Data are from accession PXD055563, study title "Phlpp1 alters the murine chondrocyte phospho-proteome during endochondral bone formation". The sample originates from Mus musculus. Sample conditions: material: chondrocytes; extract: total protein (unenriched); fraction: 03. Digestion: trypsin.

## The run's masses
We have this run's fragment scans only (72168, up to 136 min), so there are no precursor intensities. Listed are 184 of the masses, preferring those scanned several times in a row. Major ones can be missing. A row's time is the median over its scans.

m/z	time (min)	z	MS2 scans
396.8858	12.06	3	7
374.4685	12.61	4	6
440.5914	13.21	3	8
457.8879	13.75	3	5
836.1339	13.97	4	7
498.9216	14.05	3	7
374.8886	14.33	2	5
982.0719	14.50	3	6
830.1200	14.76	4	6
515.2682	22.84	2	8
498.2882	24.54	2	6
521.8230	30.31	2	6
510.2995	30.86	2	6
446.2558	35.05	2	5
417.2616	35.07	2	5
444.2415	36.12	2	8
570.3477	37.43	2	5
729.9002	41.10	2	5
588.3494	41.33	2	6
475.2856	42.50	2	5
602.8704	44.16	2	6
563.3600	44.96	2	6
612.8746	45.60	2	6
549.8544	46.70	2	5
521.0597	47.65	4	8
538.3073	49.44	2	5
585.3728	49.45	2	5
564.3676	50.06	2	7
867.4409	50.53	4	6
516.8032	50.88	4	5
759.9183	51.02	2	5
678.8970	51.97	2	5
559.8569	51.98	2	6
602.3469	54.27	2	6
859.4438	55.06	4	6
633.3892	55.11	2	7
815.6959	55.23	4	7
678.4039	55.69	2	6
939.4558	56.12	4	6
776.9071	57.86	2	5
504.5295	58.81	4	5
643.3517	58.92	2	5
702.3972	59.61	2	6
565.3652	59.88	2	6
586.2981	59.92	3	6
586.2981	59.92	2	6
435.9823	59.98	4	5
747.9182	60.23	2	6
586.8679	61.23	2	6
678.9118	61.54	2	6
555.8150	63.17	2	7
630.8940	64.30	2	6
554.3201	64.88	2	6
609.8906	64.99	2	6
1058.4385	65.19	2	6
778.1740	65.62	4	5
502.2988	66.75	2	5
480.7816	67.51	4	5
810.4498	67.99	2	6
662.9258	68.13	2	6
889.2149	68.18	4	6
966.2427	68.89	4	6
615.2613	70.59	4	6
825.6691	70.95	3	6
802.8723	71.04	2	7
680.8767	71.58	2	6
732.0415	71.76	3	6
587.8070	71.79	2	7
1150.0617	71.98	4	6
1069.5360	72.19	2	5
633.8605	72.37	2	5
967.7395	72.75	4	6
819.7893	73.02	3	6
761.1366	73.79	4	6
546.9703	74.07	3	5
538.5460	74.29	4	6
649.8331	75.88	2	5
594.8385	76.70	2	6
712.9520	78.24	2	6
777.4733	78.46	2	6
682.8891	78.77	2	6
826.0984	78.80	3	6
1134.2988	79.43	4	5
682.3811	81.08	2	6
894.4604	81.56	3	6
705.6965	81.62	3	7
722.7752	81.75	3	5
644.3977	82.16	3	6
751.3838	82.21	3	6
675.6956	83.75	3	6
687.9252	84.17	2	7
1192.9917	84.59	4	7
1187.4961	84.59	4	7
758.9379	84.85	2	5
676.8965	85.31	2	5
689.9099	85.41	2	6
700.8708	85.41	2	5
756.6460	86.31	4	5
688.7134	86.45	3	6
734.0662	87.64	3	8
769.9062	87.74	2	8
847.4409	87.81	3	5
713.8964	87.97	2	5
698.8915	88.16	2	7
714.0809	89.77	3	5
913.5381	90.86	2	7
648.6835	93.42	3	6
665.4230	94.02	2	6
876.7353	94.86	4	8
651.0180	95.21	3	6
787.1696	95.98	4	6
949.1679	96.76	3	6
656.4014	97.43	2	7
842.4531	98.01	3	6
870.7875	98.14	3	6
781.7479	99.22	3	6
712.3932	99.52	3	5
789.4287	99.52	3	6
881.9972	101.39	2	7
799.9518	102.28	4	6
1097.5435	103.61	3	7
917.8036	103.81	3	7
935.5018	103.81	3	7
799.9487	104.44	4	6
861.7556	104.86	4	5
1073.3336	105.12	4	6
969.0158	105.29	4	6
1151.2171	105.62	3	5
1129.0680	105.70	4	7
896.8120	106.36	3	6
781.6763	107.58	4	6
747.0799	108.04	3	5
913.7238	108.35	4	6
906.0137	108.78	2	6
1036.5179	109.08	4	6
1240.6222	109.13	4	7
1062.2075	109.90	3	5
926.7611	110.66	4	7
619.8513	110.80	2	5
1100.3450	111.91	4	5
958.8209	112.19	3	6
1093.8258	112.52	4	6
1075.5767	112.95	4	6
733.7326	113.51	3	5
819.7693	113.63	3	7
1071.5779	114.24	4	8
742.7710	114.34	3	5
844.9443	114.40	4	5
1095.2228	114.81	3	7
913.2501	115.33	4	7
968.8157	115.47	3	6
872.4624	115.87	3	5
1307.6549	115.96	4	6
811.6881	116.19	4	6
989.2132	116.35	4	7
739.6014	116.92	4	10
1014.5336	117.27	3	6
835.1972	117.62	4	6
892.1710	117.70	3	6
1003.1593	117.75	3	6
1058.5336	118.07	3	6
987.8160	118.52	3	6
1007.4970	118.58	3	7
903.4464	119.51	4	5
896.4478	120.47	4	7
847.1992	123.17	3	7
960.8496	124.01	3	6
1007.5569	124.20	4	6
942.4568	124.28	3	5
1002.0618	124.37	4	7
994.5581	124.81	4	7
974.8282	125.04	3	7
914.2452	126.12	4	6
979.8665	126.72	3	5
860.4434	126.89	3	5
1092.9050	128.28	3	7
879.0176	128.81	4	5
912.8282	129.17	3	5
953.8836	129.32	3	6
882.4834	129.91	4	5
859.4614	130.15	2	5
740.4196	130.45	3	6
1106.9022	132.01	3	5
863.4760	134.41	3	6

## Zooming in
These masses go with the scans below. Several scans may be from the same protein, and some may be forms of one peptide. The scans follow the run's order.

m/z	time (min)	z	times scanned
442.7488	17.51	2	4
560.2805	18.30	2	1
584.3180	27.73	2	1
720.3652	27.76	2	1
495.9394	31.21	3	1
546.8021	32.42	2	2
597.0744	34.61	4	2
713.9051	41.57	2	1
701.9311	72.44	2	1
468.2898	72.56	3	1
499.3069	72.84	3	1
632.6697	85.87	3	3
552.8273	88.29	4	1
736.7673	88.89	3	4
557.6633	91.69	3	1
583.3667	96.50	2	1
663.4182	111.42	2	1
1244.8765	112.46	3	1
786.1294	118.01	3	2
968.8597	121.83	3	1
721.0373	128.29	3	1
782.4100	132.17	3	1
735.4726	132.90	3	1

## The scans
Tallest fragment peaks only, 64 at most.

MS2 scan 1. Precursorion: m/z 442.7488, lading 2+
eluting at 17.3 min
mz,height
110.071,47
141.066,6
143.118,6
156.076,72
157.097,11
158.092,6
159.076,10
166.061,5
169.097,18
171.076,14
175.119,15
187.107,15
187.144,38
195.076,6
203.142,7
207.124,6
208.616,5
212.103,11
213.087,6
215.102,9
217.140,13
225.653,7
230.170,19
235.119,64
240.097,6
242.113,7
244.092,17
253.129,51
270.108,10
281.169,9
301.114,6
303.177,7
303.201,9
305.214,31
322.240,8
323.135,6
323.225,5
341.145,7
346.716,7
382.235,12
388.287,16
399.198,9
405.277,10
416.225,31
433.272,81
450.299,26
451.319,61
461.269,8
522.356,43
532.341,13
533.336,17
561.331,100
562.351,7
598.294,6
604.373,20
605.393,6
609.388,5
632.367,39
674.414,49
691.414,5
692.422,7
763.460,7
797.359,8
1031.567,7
Rank 1: unidentified

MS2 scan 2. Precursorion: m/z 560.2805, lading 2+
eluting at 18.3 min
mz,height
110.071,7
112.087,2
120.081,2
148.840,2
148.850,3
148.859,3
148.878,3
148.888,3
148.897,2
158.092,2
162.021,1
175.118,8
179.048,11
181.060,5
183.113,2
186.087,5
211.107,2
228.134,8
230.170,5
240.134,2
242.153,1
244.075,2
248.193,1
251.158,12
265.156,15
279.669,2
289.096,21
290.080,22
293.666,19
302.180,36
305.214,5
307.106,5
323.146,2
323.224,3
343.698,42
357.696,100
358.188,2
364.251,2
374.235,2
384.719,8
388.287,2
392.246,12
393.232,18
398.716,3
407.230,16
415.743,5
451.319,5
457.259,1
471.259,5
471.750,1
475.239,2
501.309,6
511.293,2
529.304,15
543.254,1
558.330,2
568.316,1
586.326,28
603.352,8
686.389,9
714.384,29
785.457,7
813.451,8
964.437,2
Rank 1: (+304.21)-SHGQVQC(+57.02)
Estimated probability: 0.99
Peak annotations: b4^2+ (357.696), b4 (714.384), b3 (586.326), y2-17 (290.080), y2-18 (289.096), b5^2+ (407.230), b2 (529.304), b1 (392.246), y1 (179.048), a4 (686.389), b5 (813.451), QV internal (228.134), immonium H (110.071), a5 (785.457), a2 (501.309), cleaved tag (305.214), GQ internal (186.087), b6^2+ (471.259), y2 (307.106), b5-17^2+ (398.716), HGQ internal (323.146), GQ-28 internal (158.092), a3 (558.330), a1 (364.251), b2-18 (511.293), b3-18 (568.316)

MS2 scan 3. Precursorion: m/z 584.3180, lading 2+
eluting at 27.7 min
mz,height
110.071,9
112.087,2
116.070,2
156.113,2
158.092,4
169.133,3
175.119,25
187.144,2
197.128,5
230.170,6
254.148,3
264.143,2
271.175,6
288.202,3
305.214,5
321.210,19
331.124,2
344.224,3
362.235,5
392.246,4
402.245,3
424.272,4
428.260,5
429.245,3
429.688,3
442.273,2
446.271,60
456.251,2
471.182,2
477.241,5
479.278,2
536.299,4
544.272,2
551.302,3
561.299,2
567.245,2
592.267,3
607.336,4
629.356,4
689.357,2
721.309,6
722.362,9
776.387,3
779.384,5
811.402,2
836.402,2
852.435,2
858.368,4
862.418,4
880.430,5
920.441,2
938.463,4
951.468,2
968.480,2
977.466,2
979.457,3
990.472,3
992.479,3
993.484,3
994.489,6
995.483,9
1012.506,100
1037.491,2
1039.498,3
Rank 1: (+304.21)-SSGADGTIR
Estimated probability: 0.99
Peak annotations: y4 (446.271), y1 (175.119), b5 (722.362), y2-17 (271.175), y4-18 (428.260), b6 (779.384), cleaved tag (305.214), b7 (880.430), b7-18 (862.418), y1-17 (158.092), b4 (607.336), b1 (392.246), b3 (536.299), y4-17 (429.245), y8 (776.387), y2 (288.202), a7 (852.435), y5 (561.299), y7 (689.357), y5-17 (544.272), immonium R-17 (112.087), b2 (479.278), SGAD internal (331.124)

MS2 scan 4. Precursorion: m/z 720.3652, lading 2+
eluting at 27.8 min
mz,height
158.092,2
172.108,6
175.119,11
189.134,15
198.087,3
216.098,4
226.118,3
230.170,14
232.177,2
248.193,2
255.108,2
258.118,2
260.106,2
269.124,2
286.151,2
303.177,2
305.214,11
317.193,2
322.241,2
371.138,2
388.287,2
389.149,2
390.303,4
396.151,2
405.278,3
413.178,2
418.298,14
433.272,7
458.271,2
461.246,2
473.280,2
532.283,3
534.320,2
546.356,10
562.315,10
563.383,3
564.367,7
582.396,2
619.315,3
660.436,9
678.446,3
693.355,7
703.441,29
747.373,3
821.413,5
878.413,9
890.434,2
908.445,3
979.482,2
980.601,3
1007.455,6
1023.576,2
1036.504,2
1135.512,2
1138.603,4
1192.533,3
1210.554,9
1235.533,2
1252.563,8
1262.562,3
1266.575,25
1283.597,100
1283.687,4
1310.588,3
Rank 1: (+304.21)-QEMQSAGSQR(+14.02)
Estimated probability: 0.70
Runners-up: something else (prob. 0.30)
Peak annotations: y1 (189.134), cleaved tag (305.214), b2 (562.315), y8 (878.413), b3 (693.355), b1 (433.272), y9 (1007.455), y1-17 (172.108), b4 (821.413), SAG internal (216.098), y6 (619.315), b5 (908.445), y7 (747.373), y5 (532.283), a1 (405.278), SAG-18 internal (198.087), y4 (461.246), EMQ internal (389.149), b6 (979.482), b7 (1036.504), y2 (317.193), EMQ-18 internal (371.138), b5-18 (890.434), a2 (534.320)

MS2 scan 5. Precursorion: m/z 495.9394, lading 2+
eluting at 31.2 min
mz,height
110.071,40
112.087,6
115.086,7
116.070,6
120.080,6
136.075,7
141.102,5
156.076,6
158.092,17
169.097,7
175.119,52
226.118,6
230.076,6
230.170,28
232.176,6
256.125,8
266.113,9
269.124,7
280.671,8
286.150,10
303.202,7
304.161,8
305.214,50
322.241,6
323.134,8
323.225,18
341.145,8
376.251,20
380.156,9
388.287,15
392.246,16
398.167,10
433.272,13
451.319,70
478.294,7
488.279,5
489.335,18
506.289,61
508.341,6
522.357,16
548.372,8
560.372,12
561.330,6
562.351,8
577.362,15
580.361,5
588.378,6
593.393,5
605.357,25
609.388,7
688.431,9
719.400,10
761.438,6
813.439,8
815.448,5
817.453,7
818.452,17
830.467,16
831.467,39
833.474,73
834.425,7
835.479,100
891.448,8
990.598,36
Rank 1: unidentified

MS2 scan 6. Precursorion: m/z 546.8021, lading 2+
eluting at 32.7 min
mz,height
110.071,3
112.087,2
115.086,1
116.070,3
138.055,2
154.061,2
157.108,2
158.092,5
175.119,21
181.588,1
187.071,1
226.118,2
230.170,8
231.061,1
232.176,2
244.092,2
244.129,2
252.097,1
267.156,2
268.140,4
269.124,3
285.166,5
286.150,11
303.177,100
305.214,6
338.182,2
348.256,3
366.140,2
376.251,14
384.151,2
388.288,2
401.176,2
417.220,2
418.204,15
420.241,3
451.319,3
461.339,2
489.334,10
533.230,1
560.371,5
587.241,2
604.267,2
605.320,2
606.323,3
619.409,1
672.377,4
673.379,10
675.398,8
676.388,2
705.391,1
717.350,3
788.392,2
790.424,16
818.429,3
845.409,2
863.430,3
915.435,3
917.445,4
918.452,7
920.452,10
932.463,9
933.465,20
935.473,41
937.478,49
Rank 1: (+304.21)-AIADDQR
Estimated probability: 0.99
Peak annotations: y2 (303.177), y1 (175.119), b5 (790.424), y3 (418.204), b1 (376.251), y2-17 (286.150), b2 (489.334), b4 (675.398), cleaved tag (305.214), y1-17 (158.092), y2-18 (285.166), b3 (560.371), a1 (348.256), y6 (717.350), y1-18 (157.108), immonium R-17 (112.087), y5 (604.267), DQ internal (244.092), y3-17 (401.176), a2 (461.339), y5-17 (587.241), DD internal (231.061), y4 (533.230), AD internal (187.071)

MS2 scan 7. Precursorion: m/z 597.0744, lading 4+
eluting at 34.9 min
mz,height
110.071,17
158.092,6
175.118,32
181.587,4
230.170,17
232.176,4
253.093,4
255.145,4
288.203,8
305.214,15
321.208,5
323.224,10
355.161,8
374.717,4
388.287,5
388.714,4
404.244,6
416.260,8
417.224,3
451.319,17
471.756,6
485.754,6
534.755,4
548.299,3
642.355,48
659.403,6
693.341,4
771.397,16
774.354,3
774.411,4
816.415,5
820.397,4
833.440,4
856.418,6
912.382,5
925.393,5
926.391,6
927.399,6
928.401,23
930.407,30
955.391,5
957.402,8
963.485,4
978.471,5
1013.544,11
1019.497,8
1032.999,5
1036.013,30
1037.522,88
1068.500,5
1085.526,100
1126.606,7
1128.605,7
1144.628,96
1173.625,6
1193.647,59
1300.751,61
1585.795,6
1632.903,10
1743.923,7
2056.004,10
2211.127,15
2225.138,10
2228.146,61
Rank 1: (+304.21)-RGEEGHDPK(+304.21)EPEQLR
Estimated probability: 0.99
Peak annotations: b7 (1085.526), y8 (1300.751), y5 (642.355), y1 (175.118), immonium H (110.071), y6 (771.397), cleaved tag (305.214), y3 (416.260), y2 (288.203), PEQ internal (355.161), b10 (1743.923), y1-17 (158.092), PK(+304.21)E internal (659.403), b6^2+ (485.754), b5-17 (816.415), b7-17 (1068.500), b7-17^2+ (534.755), b5 (833.440), b4^2+ (388.714), b5^2+ (417.224)

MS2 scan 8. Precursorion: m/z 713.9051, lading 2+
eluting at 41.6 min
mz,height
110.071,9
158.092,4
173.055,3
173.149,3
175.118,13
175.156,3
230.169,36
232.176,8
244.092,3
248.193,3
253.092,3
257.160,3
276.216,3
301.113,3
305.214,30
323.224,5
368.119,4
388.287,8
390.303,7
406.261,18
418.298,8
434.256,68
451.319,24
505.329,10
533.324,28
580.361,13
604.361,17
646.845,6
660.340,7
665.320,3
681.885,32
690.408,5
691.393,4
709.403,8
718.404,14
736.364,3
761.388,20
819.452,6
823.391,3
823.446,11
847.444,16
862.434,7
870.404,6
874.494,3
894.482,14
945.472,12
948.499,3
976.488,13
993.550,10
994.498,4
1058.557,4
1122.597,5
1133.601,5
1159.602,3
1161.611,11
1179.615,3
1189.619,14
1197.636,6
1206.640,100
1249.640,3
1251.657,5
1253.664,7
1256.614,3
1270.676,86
Rank 1: (+304.21)-EVANEEK(+304.21)
Estimated probability: 0.99
Peak annotations: b1 (434.256), cleaved tag (305.214), b2 (533.324), y1 (451.319), a1 (406.261), b3 (604.361), b5 (847.444), b4 (718.404), y5 (894.482), y2 (580.361), b6 (976.488), y4 (823.446), y6 (993.550), a2 (505.329), y3 (709.403), a5 (819.452), a4 (690.408), y3-18 (691.393), a6 (948.499)

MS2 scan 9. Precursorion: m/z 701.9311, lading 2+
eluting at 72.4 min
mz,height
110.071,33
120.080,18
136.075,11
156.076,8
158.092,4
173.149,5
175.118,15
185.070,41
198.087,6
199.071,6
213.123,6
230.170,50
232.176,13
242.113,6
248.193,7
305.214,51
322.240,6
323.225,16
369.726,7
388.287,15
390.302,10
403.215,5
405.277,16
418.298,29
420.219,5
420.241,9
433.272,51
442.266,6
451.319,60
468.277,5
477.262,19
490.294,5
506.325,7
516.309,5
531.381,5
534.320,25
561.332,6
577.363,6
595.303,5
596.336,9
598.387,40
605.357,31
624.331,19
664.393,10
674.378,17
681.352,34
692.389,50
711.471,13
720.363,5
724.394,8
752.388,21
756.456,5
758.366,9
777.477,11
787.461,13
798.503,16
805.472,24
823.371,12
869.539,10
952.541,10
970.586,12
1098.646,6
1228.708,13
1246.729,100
Rank 1: (+304.21)-QTASIFK(+304.21)
Estimated probability: 0.99
Peak annotations: y1 (451.319), cleaved tag (305.214), b1 (433.272), b4 (692.389), y2 (598.387), b3 (605.357), b2 (534.320), b5 (805.472), immonium F (120.080), b4-18 (674.378), a1 (405.277), y4 (798.503), y3 (711.471), b5-18 (787.461), y6 (970.586), a5 (777.477), y5 (869.539), b6 (952.541), a4 (664.393), a2 (506.325), a3 (577.363), b2-18 (516.309)

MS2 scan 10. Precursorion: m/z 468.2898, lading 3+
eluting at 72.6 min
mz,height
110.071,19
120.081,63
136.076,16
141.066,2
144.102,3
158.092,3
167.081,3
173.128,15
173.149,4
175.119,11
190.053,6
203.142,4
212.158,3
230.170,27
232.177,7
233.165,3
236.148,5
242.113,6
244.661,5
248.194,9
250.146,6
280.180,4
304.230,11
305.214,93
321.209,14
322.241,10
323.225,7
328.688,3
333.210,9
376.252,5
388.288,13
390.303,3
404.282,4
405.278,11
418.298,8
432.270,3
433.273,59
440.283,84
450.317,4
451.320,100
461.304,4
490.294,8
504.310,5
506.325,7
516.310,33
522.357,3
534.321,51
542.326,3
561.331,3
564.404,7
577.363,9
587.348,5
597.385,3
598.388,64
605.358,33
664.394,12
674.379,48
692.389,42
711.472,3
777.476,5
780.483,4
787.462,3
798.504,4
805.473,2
The same neutral mass as scan 9, in a different charge state and at about the same time. The peaks in common include scan 9's b2, b3, b4, b5, y1, y2, y3 and y4.
Rank 1: (+304.21)-QTASIFK(+304.21)
Estimated probability: 0.99
Peak annotations: y1 (451.320), cleaved tag (305.214), y2 (598.388), immonium F (120.081), b1 (433.273), b2 (534.321), b4-18 (674.379), b4 (692.389), b3 (605.358), b2-18 (516.310), a4 (664.394), a1 (405.278), a3 (577.363), a2 (506.325), b3-18 (587.348), a5 (777.476), y4 (798.504), y3 (711.472), b5-18 (787.462), b5 (805.473)

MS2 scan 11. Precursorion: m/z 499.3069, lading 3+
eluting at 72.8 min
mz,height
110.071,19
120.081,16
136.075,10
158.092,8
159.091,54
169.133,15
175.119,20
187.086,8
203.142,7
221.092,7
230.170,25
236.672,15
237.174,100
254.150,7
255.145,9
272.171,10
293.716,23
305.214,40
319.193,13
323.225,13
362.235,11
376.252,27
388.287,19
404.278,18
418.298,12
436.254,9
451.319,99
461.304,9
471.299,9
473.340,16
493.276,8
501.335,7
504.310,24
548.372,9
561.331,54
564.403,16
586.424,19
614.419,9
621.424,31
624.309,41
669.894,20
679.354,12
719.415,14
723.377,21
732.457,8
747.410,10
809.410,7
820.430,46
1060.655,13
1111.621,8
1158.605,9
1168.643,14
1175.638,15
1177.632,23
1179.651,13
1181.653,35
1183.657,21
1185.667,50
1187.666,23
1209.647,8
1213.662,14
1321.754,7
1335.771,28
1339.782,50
Rank 1: (+304.21)-MGWIK(+304.21)PR
Estimated probability: 0.90
Peak annotations: immonium W (159.091), cleaved tag (305.214), y1 (175.119), y6 (1060.655), b3 (679.354), y2 (272.171), y2-17 (255.145), b1 (436.254), b2 (493.276), y1-17 (158.092)

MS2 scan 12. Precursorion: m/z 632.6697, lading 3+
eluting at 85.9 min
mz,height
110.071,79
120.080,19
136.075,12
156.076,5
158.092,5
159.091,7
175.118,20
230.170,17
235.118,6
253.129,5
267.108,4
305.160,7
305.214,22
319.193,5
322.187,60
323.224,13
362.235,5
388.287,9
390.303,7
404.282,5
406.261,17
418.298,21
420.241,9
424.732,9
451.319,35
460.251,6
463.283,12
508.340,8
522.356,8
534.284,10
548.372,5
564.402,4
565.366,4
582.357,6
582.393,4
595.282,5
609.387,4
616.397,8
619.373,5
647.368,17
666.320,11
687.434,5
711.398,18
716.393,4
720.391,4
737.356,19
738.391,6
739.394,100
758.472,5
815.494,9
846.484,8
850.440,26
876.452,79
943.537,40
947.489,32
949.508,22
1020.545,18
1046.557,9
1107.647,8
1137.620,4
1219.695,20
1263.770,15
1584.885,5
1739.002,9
Rank 1: (+304.21)-GTFEHAVLAAGTDFR
Estimated probability: 0.99
Peak annotations: b4 (739.394), immonium H (110.071), b5 (876.452), y2 (322.187), b6 (947.489), y8 (850.440), y9 (949.508), cleaved tag (305.214), y1 (175.118), y7 (737.356), immonium F (120.080), y10 (1020.545), a4 (711.398), b2 (463.283), y6 (666.320), b7 (1046.557), y2-17 (305.160), a3 (582.357), y5 (595.282), y1-17 (158.092), b1 (362.235), EH internal (267.108)

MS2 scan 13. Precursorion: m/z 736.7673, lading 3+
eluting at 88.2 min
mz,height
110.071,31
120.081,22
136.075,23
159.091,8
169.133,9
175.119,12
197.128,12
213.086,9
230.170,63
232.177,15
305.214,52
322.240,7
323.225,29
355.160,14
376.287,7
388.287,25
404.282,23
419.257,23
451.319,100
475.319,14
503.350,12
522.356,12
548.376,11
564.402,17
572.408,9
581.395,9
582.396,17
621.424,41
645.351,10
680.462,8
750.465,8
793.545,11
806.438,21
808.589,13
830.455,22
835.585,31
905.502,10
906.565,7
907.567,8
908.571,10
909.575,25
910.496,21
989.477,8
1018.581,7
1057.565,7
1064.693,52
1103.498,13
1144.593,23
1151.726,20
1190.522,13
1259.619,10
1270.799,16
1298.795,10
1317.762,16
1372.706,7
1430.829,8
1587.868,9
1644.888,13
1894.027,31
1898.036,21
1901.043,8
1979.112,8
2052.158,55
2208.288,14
Rank 1: (+304.21)-K(+304.21)VLDSFC(+57.02)EGLK(+304.21)
Estimated probability: 0.98
Peak annotations: y1 (451.319), b4 (1064.693), cleaved tag (305.214), y3 (621.424), y7 (1144.593), immonium F (120.081), y5 (910.496), b5 (1151.726), y2 (564.402), a6 (1270.799), precursor (2208.288), a2 (808.589), b9 (1644.888), y8 (1259.619), b6 (1298.795), b8 (1587.868), y4 (750.465), y6 (1057.565), y9 (1372.706)

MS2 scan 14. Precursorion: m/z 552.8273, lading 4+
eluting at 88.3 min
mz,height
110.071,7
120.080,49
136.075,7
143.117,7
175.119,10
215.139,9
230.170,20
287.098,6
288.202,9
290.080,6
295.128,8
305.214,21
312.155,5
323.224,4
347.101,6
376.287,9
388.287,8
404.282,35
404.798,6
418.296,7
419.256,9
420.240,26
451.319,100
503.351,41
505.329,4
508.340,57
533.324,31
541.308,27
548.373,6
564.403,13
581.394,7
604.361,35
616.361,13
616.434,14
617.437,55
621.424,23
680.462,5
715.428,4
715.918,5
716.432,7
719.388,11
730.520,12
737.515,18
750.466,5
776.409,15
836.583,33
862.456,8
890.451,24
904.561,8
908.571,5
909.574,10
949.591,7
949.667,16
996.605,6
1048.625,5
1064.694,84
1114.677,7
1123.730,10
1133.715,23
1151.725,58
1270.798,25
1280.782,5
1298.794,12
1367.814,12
The same neutral mass as scan 13, in a different charge state and at about the same time. The peaks in common include scan 13's b4, b5, b6, y1, y2, y3 and y4.
Rank 1: (+304.21)-K(+304.21)VLDSFC(+57.02)EGLK(+304.21)
Estimated probability: 0.99
Peak annotations: y1 (451.319), b4 (1064.694), b5 (1151.725), immonium F (120.080), b2 (836.583), a6 (1270.798), y3 (621.424), b5-18 (1133.715), cleaved tag (305.214), b1 (737.515), b3 (949.667), y2 (564.403), b6 (1298.794), a5 (1123.730), C(+57.02)EG internal (347.101), y4 (750.466), b6-18 (1280.782)

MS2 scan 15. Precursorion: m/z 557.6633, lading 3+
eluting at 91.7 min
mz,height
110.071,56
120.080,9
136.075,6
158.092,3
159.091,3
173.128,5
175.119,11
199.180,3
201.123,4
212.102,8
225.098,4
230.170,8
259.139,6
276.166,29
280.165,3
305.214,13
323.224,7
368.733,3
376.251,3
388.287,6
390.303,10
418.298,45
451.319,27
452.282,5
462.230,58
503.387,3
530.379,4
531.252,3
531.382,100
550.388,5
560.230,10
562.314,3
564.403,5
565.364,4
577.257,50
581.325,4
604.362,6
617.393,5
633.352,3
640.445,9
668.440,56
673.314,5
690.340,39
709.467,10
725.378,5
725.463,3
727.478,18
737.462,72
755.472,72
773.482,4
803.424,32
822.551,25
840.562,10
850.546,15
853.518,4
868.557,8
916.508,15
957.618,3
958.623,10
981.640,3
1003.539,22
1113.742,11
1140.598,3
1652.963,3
Rank 1: (+304.21)-ILHSILLN(+0.98)GETR
Estimated probability: 0.99
Peak annotations: b2 (531.382), b4 (755.472), b4-18 (737.462), y4 (462.230), b3 (668.440), immonium H (110.071), y5 (577.257), b1 (418.298), y6 (690.340), y7 (803.424), y2 (276.166), y9 (1003.539), a4 (727.478), b5-18 (850.546), y8 (916.508), cleaved tag (305.214), y1 (175.119), y5-17 (560.230), a1 (390.303), a5 (840.562), a3 (640.445), b5 (868.557), y2-17 (259.139), SI-28 internal (173.128), y6-17 (673.314), SI internal (201.123), HS internal (225.098), a2 (503.387), y1-17 (158.092), y10 (1140.598), b6 (981.640)

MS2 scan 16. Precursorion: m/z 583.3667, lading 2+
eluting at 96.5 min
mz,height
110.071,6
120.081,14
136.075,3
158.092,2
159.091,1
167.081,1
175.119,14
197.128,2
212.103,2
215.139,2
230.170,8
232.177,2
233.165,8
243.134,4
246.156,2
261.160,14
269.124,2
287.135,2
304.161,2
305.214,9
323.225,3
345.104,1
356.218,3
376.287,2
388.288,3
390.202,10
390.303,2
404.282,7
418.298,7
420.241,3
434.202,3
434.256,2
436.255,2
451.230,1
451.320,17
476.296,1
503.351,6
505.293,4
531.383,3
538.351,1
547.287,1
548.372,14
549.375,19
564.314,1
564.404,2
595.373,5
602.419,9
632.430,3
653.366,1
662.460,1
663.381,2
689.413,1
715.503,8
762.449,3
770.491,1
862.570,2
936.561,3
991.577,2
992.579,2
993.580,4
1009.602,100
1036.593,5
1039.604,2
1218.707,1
Rank 1: (+304.21)-VVVLFER
Estimated probability: 0.99
Peak annotations: y1 (175.119), immonium F (120.081), LFE internal (390.202), b3 (602.419), cleaved tag (305.214), b4 (715.503), b1 (404.282), b2 (503.351), y6 (762.449), y3-17 (434.202), y2-17 (287.135), a1 (376.287), y1-17 (158.092), y5 (663.381), b5 (862.570), y2 (304.161), y4-17 (547.287), y4 (564.314), y3 (451.230)

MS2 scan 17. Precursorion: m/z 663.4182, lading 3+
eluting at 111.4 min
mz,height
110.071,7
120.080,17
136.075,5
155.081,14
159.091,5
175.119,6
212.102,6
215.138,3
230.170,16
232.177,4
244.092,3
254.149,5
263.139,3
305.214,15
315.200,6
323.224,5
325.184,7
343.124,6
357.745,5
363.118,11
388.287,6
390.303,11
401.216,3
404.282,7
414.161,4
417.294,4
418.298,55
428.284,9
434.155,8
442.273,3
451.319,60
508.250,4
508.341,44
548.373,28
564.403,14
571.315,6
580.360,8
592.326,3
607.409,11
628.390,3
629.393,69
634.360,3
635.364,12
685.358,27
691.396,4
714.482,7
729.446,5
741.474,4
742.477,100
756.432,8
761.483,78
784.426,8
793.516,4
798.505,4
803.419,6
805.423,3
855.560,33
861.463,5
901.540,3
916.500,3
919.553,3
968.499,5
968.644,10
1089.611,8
Rank 1: (+304.21)-LPNILLTGTPGVGK(+304.21)
Estimated probability: 0.99
Peak annotations: b4 (742.477), y5 (761.483), b3 (629.393), y1 (451.319), b1 (418.298), y2 (508.341), b5 (855.560), cleaved tag (305.214), PG internal (155.081), a1 (390.303), y3 (607.409), b6 (968.644), a4 (714.482), PNI internal (325.184), PN internal (212.102), PGV internal (254.149), LT internal (215.138), y7-18 (901.540), y7 (919.553)

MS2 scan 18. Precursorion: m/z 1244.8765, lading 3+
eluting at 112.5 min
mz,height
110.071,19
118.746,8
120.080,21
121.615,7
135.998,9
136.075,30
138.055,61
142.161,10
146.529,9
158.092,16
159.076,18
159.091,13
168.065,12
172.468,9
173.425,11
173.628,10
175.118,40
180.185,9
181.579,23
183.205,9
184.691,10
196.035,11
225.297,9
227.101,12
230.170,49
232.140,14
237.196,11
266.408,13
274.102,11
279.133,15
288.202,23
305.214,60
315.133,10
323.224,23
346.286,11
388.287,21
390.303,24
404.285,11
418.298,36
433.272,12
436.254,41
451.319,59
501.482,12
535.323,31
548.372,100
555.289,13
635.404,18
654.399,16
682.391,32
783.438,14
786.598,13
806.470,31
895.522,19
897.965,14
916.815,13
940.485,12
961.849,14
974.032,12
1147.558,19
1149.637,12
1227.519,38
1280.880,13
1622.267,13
Rank 1: none found

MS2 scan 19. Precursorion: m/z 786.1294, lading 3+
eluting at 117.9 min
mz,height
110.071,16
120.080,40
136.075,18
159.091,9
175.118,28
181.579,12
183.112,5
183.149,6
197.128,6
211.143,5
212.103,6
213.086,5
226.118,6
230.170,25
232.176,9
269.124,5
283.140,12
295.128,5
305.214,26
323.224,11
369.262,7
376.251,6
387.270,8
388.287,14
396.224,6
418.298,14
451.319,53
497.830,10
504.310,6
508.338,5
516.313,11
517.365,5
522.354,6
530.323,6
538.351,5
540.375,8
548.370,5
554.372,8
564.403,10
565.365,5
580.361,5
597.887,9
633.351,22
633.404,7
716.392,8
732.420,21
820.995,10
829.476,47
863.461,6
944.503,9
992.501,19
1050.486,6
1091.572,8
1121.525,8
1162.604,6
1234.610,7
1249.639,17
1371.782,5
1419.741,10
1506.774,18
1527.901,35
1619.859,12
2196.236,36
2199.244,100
Rank 1: (+304.21)-K(+304.21)LSGLSAFDIAEELVR
Estimated probability: 0.99
Peak annotations: y7 (829.476), immonium F (120.080), b9 (1527.901), y1 (175.118), cleaved tag (305.214), y14 (1506.774), y11 (1249.639), y15 (1619.859), y4 (516.313), y13 (1419.741), b10^2+ (820.995), b4^2+ (497.830), b6^2+ (597.887), y8 (944.503), y6 (716.392), y9 (1091.572), b5^2+ (554.372), y3 (387.270), b7^2+ (633.404), b1^2+ (369.262), y10 (1162.604)

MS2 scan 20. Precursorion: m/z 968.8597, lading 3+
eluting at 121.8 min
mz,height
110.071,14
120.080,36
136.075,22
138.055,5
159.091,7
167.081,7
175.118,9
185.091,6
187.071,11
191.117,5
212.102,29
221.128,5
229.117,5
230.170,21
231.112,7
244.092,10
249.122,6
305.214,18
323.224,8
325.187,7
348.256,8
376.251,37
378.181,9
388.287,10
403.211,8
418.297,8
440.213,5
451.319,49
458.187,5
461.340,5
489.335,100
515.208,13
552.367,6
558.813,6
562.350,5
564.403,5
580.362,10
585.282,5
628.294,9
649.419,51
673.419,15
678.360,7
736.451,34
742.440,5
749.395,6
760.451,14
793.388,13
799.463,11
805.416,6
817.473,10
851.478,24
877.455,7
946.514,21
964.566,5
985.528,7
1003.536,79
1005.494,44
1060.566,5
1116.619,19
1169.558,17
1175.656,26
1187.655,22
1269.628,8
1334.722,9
Rank 1: (+304.21)-ALPSSGEGLAFFTFPNIDSPTK(+304.21)
Estimated probability: 0.99
Peak annotations: b2 (489.335), b8 (1003.536), y3 (649.419), y1 (451.319), b1 (376.251), immonium F (120.080), y4 (736.451), PN internal (212.102), y8 (1175.656), y5 (851.478), b10 (1187.655), b7 (946.514), b9 (1116.619), cleaved tag (305.214), b4 (673.419), b5 (760.451), PSSGEG internal (515.208), GE internal (187.071), b6-18 (799.463), GEG internal (244.092), b6 (817.473), b11 (1334.722), a1 (348.256), PNI internal (325.187), FT-18 internal (231.112), b8-18 (985.528), PS-18 internal (167.081), y2 (552.367), FT internal (249.122), PS internal (185.091), b5-18 (742.440), y6 (964.566), FT-28 internal (221.128), PSSGE internal (458.187), PNID internal (440.213), ID internal (229.117), a2 (461.340)

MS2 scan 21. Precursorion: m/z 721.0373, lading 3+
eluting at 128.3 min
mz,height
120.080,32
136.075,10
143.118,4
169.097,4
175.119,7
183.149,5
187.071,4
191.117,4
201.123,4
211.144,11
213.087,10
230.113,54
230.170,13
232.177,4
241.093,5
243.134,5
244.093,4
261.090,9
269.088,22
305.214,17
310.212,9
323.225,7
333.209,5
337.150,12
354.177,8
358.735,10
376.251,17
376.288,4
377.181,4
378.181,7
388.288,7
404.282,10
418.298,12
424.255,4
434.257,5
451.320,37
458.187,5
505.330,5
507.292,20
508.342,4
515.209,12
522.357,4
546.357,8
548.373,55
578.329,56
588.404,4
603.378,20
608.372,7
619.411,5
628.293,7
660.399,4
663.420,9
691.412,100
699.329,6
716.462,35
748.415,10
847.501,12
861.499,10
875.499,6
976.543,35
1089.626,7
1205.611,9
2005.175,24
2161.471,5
Rank 1: (+304.21)-AMALPSSGEGLAFFTFPN
Estimated probability: 0.90
Peak annotations: b4 (691.412), b3 (578.329), y2 (230.113), immonium F (120.080), b2 (507.292), b1 (376.251), cleaved tag (305.214), a6 (847.501), PSSGEG internal (515.209), y2-17 (213.087), b10 (1205.611), a4 (663.420), b6 (875.499), PSSGE internal (458.187), GEG internal (244.093), y3 (377.181)

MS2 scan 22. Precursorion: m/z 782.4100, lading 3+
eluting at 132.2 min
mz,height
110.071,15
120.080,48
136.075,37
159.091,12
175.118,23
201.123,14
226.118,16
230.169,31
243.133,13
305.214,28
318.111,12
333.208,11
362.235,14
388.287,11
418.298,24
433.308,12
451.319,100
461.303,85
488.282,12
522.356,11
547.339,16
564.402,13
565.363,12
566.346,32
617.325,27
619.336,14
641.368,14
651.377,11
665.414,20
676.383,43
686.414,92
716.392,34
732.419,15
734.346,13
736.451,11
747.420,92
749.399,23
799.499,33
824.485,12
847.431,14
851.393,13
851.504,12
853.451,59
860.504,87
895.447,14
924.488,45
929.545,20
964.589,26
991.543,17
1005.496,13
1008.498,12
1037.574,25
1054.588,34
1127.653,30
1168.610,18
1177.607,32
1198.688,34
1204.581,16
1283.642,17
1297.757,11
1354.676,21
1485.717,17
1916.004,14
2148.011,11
Rank 1: (+304.21)-LEEALMADMLAHVEELAR
Estimated probability: 0.99
Peak annotations: b4 (747.420), b5 (860.504), y7 (853.451), y8 (924.488), b3 (676.383), y6 (716.392), b8 (1177.607), cleaved tag (305.214), y5 (617.325), y9 (1037.574), b1 (418.298), y1 (175.118), y12 (1354.676), y10 (1168.610), b6 (991.543), y13 (1485.717), y11 (1283.642), b2 (547.339), immonium H (110.071), MAD internal (318.111), y4 (488.282)

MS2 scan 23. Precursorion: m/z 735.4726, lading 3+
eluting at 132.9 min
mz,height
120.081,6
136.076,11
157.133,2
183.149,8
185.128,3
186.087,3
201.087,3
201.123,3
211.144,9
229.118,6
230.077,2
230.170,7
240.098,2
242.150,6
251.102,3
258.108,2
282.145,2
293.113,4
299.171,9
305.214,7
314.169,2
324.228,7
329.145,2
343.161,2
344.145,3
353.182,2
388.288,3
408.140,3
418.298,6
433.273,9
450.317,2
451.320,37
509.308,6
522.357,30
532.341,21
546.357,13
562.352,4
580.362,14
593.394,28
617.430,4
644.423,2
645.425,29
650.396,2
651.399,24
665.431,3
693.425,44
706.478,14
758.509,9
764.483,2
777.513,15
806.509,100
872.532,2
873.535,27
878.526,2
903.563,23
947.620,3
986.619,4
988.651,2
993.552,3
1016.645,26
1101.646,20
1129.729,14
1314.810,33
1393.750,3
Rank 1: (+304.21)-QIFIPILQGLALAAK(+304.21)
Estimated probability: 0.99
Peak annotations: b4 (806.509), b3 (693.425), y1 (451.320), b9 (1314.810), y2 (522.357), y3 (593.394), b6 (1016.645), b5 (903.563), y5 (777.513), y4 (706.478), b7 (1129.729), b2 (546.357), IP internal (211.144), LQG internal (299.171), b1 (433.273), IP-28 internal (183.149), IPI internal (324.228), cleaved tag (305.214), PILQG internal (509.308), LQ internal (242.150), immonium F (120.081), QG internal (186.087), a3 (665.431), y7 (947.620), LA internal (185.128), a6 (988.651), LA-28 internal (157.133)

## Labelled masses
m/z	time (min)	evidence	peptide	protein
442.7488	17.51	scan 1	unknown	-
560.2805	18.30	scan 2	(+304.21)-SHGQVQC(+57.02)	Bop1
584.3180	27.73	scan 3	(+304.21)-SSGADGTIR	Bop1
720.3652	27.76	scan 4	(+304.21)-QEMQSAGSQR(+14.02) (uncertain)	Hnrnpa3, if the peptide is right
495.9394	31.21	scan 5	unknown	-
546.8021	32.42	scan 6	(+304.21)-AIADDQR	Ube4b
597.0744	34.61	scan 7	(+304.21)-RGEEGHDPK(+304.21)EPEQLR	Hnrnpa3
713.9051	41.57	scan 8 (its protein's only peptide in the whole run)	(+304.21)-EVANEEK(+304.21)	Arhgef18 (rests on one peptide)
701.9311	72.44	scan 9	(+304.21)-QTASIFK(+304.21)	Mbd3 (or a close relative)
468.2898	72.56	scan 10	(+304.21)-QTASIFK(+304.21)	Mbd3 (or a close relative)
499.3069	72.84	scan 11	(+304.21)-MGWIK(+304.21)PR	Bop1
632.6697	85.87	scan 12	(+304.21)-GTFEHAVLAAGTDFR	Prpf39
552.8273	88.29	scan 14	(+304.21)-K(+304.21)VLDSFC(+57.02)EGLK(+304.21)	Hemoglobin fetal subunit beta (P02081) of Bos taurus (or a close relative), a contaminant
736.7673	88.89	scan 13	(+304.21)-K(+304.21)VLDSFC(+57.02)EGLK(+304.21)	Hemoglobin fetal subunit beta (P02081) of Bos taurus (or a close relative), a contaminant
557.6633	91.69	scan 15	(+304.21)-ILHSILLN(+0.98)GETR	Ube4b
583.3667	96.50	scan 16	(+304.21)-VVVLFER	Prpf39
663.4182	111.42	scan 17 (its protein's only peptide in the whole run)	(+304.21)-LPNILLTGTPGVGK(+304.21)	Ak6 (rests on one peptide)
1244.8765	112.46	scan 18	unknown	-
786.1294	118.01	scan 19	(+304.21)-K(+304.21)LSGLSAFDIAEELVR	Mbd3
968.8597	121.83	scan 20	(+304.21)-ALPSSGEGLAFFTFPNIDSPTK(+304.21)	Hmox1
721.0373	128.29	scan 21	(+304.21)-AMALPSSGEGLAFFTFPN	Hmox1
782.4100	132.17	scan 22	(+304.21)-LEEALMADMLAHVEELAR	Mbd3
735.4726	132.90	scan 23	(+304.21)-QIFIPILQGLALAAK(+304.21)	Ube4b

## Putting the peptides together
- Scans 2, 3 and 11: 3 peptides of Ribosome biogenesis protein BOP1 (Bop1, P97452). These scans cover residues 251-257, 564-570 and 721-729 of its 732 residues.
- Scans 6, 15 and 23: 3 peptides of Ubiquitin conjugation factor E4 B (Ube4b, Q9ES00). These scans cover residues 389-403, 514-525 and 1041-1047 of its 1173 residues.
- Scans 9, 10, 19 and 22: 3 peptides of Methyl-CpG-binding domain protein 3 (Mbd3, Q9Z2D8). These scans cover residues 103-109, 142-157 and 239-256 of its 285 residues. 1 of the peptides could also come from a close relative.
- Scans 12 and 16: 2 peptides of Pre-mRNA-processing factor 39 (Prpf39, Q8K2Z2). These scans cover residues 188-202 and 370-376 of its 665 residues.
- Scans 20 and 21: 2 peptides of Heme oxygenase 1 (Hmox1, P14901). These scans cover residues 154-177 of its 289 residues.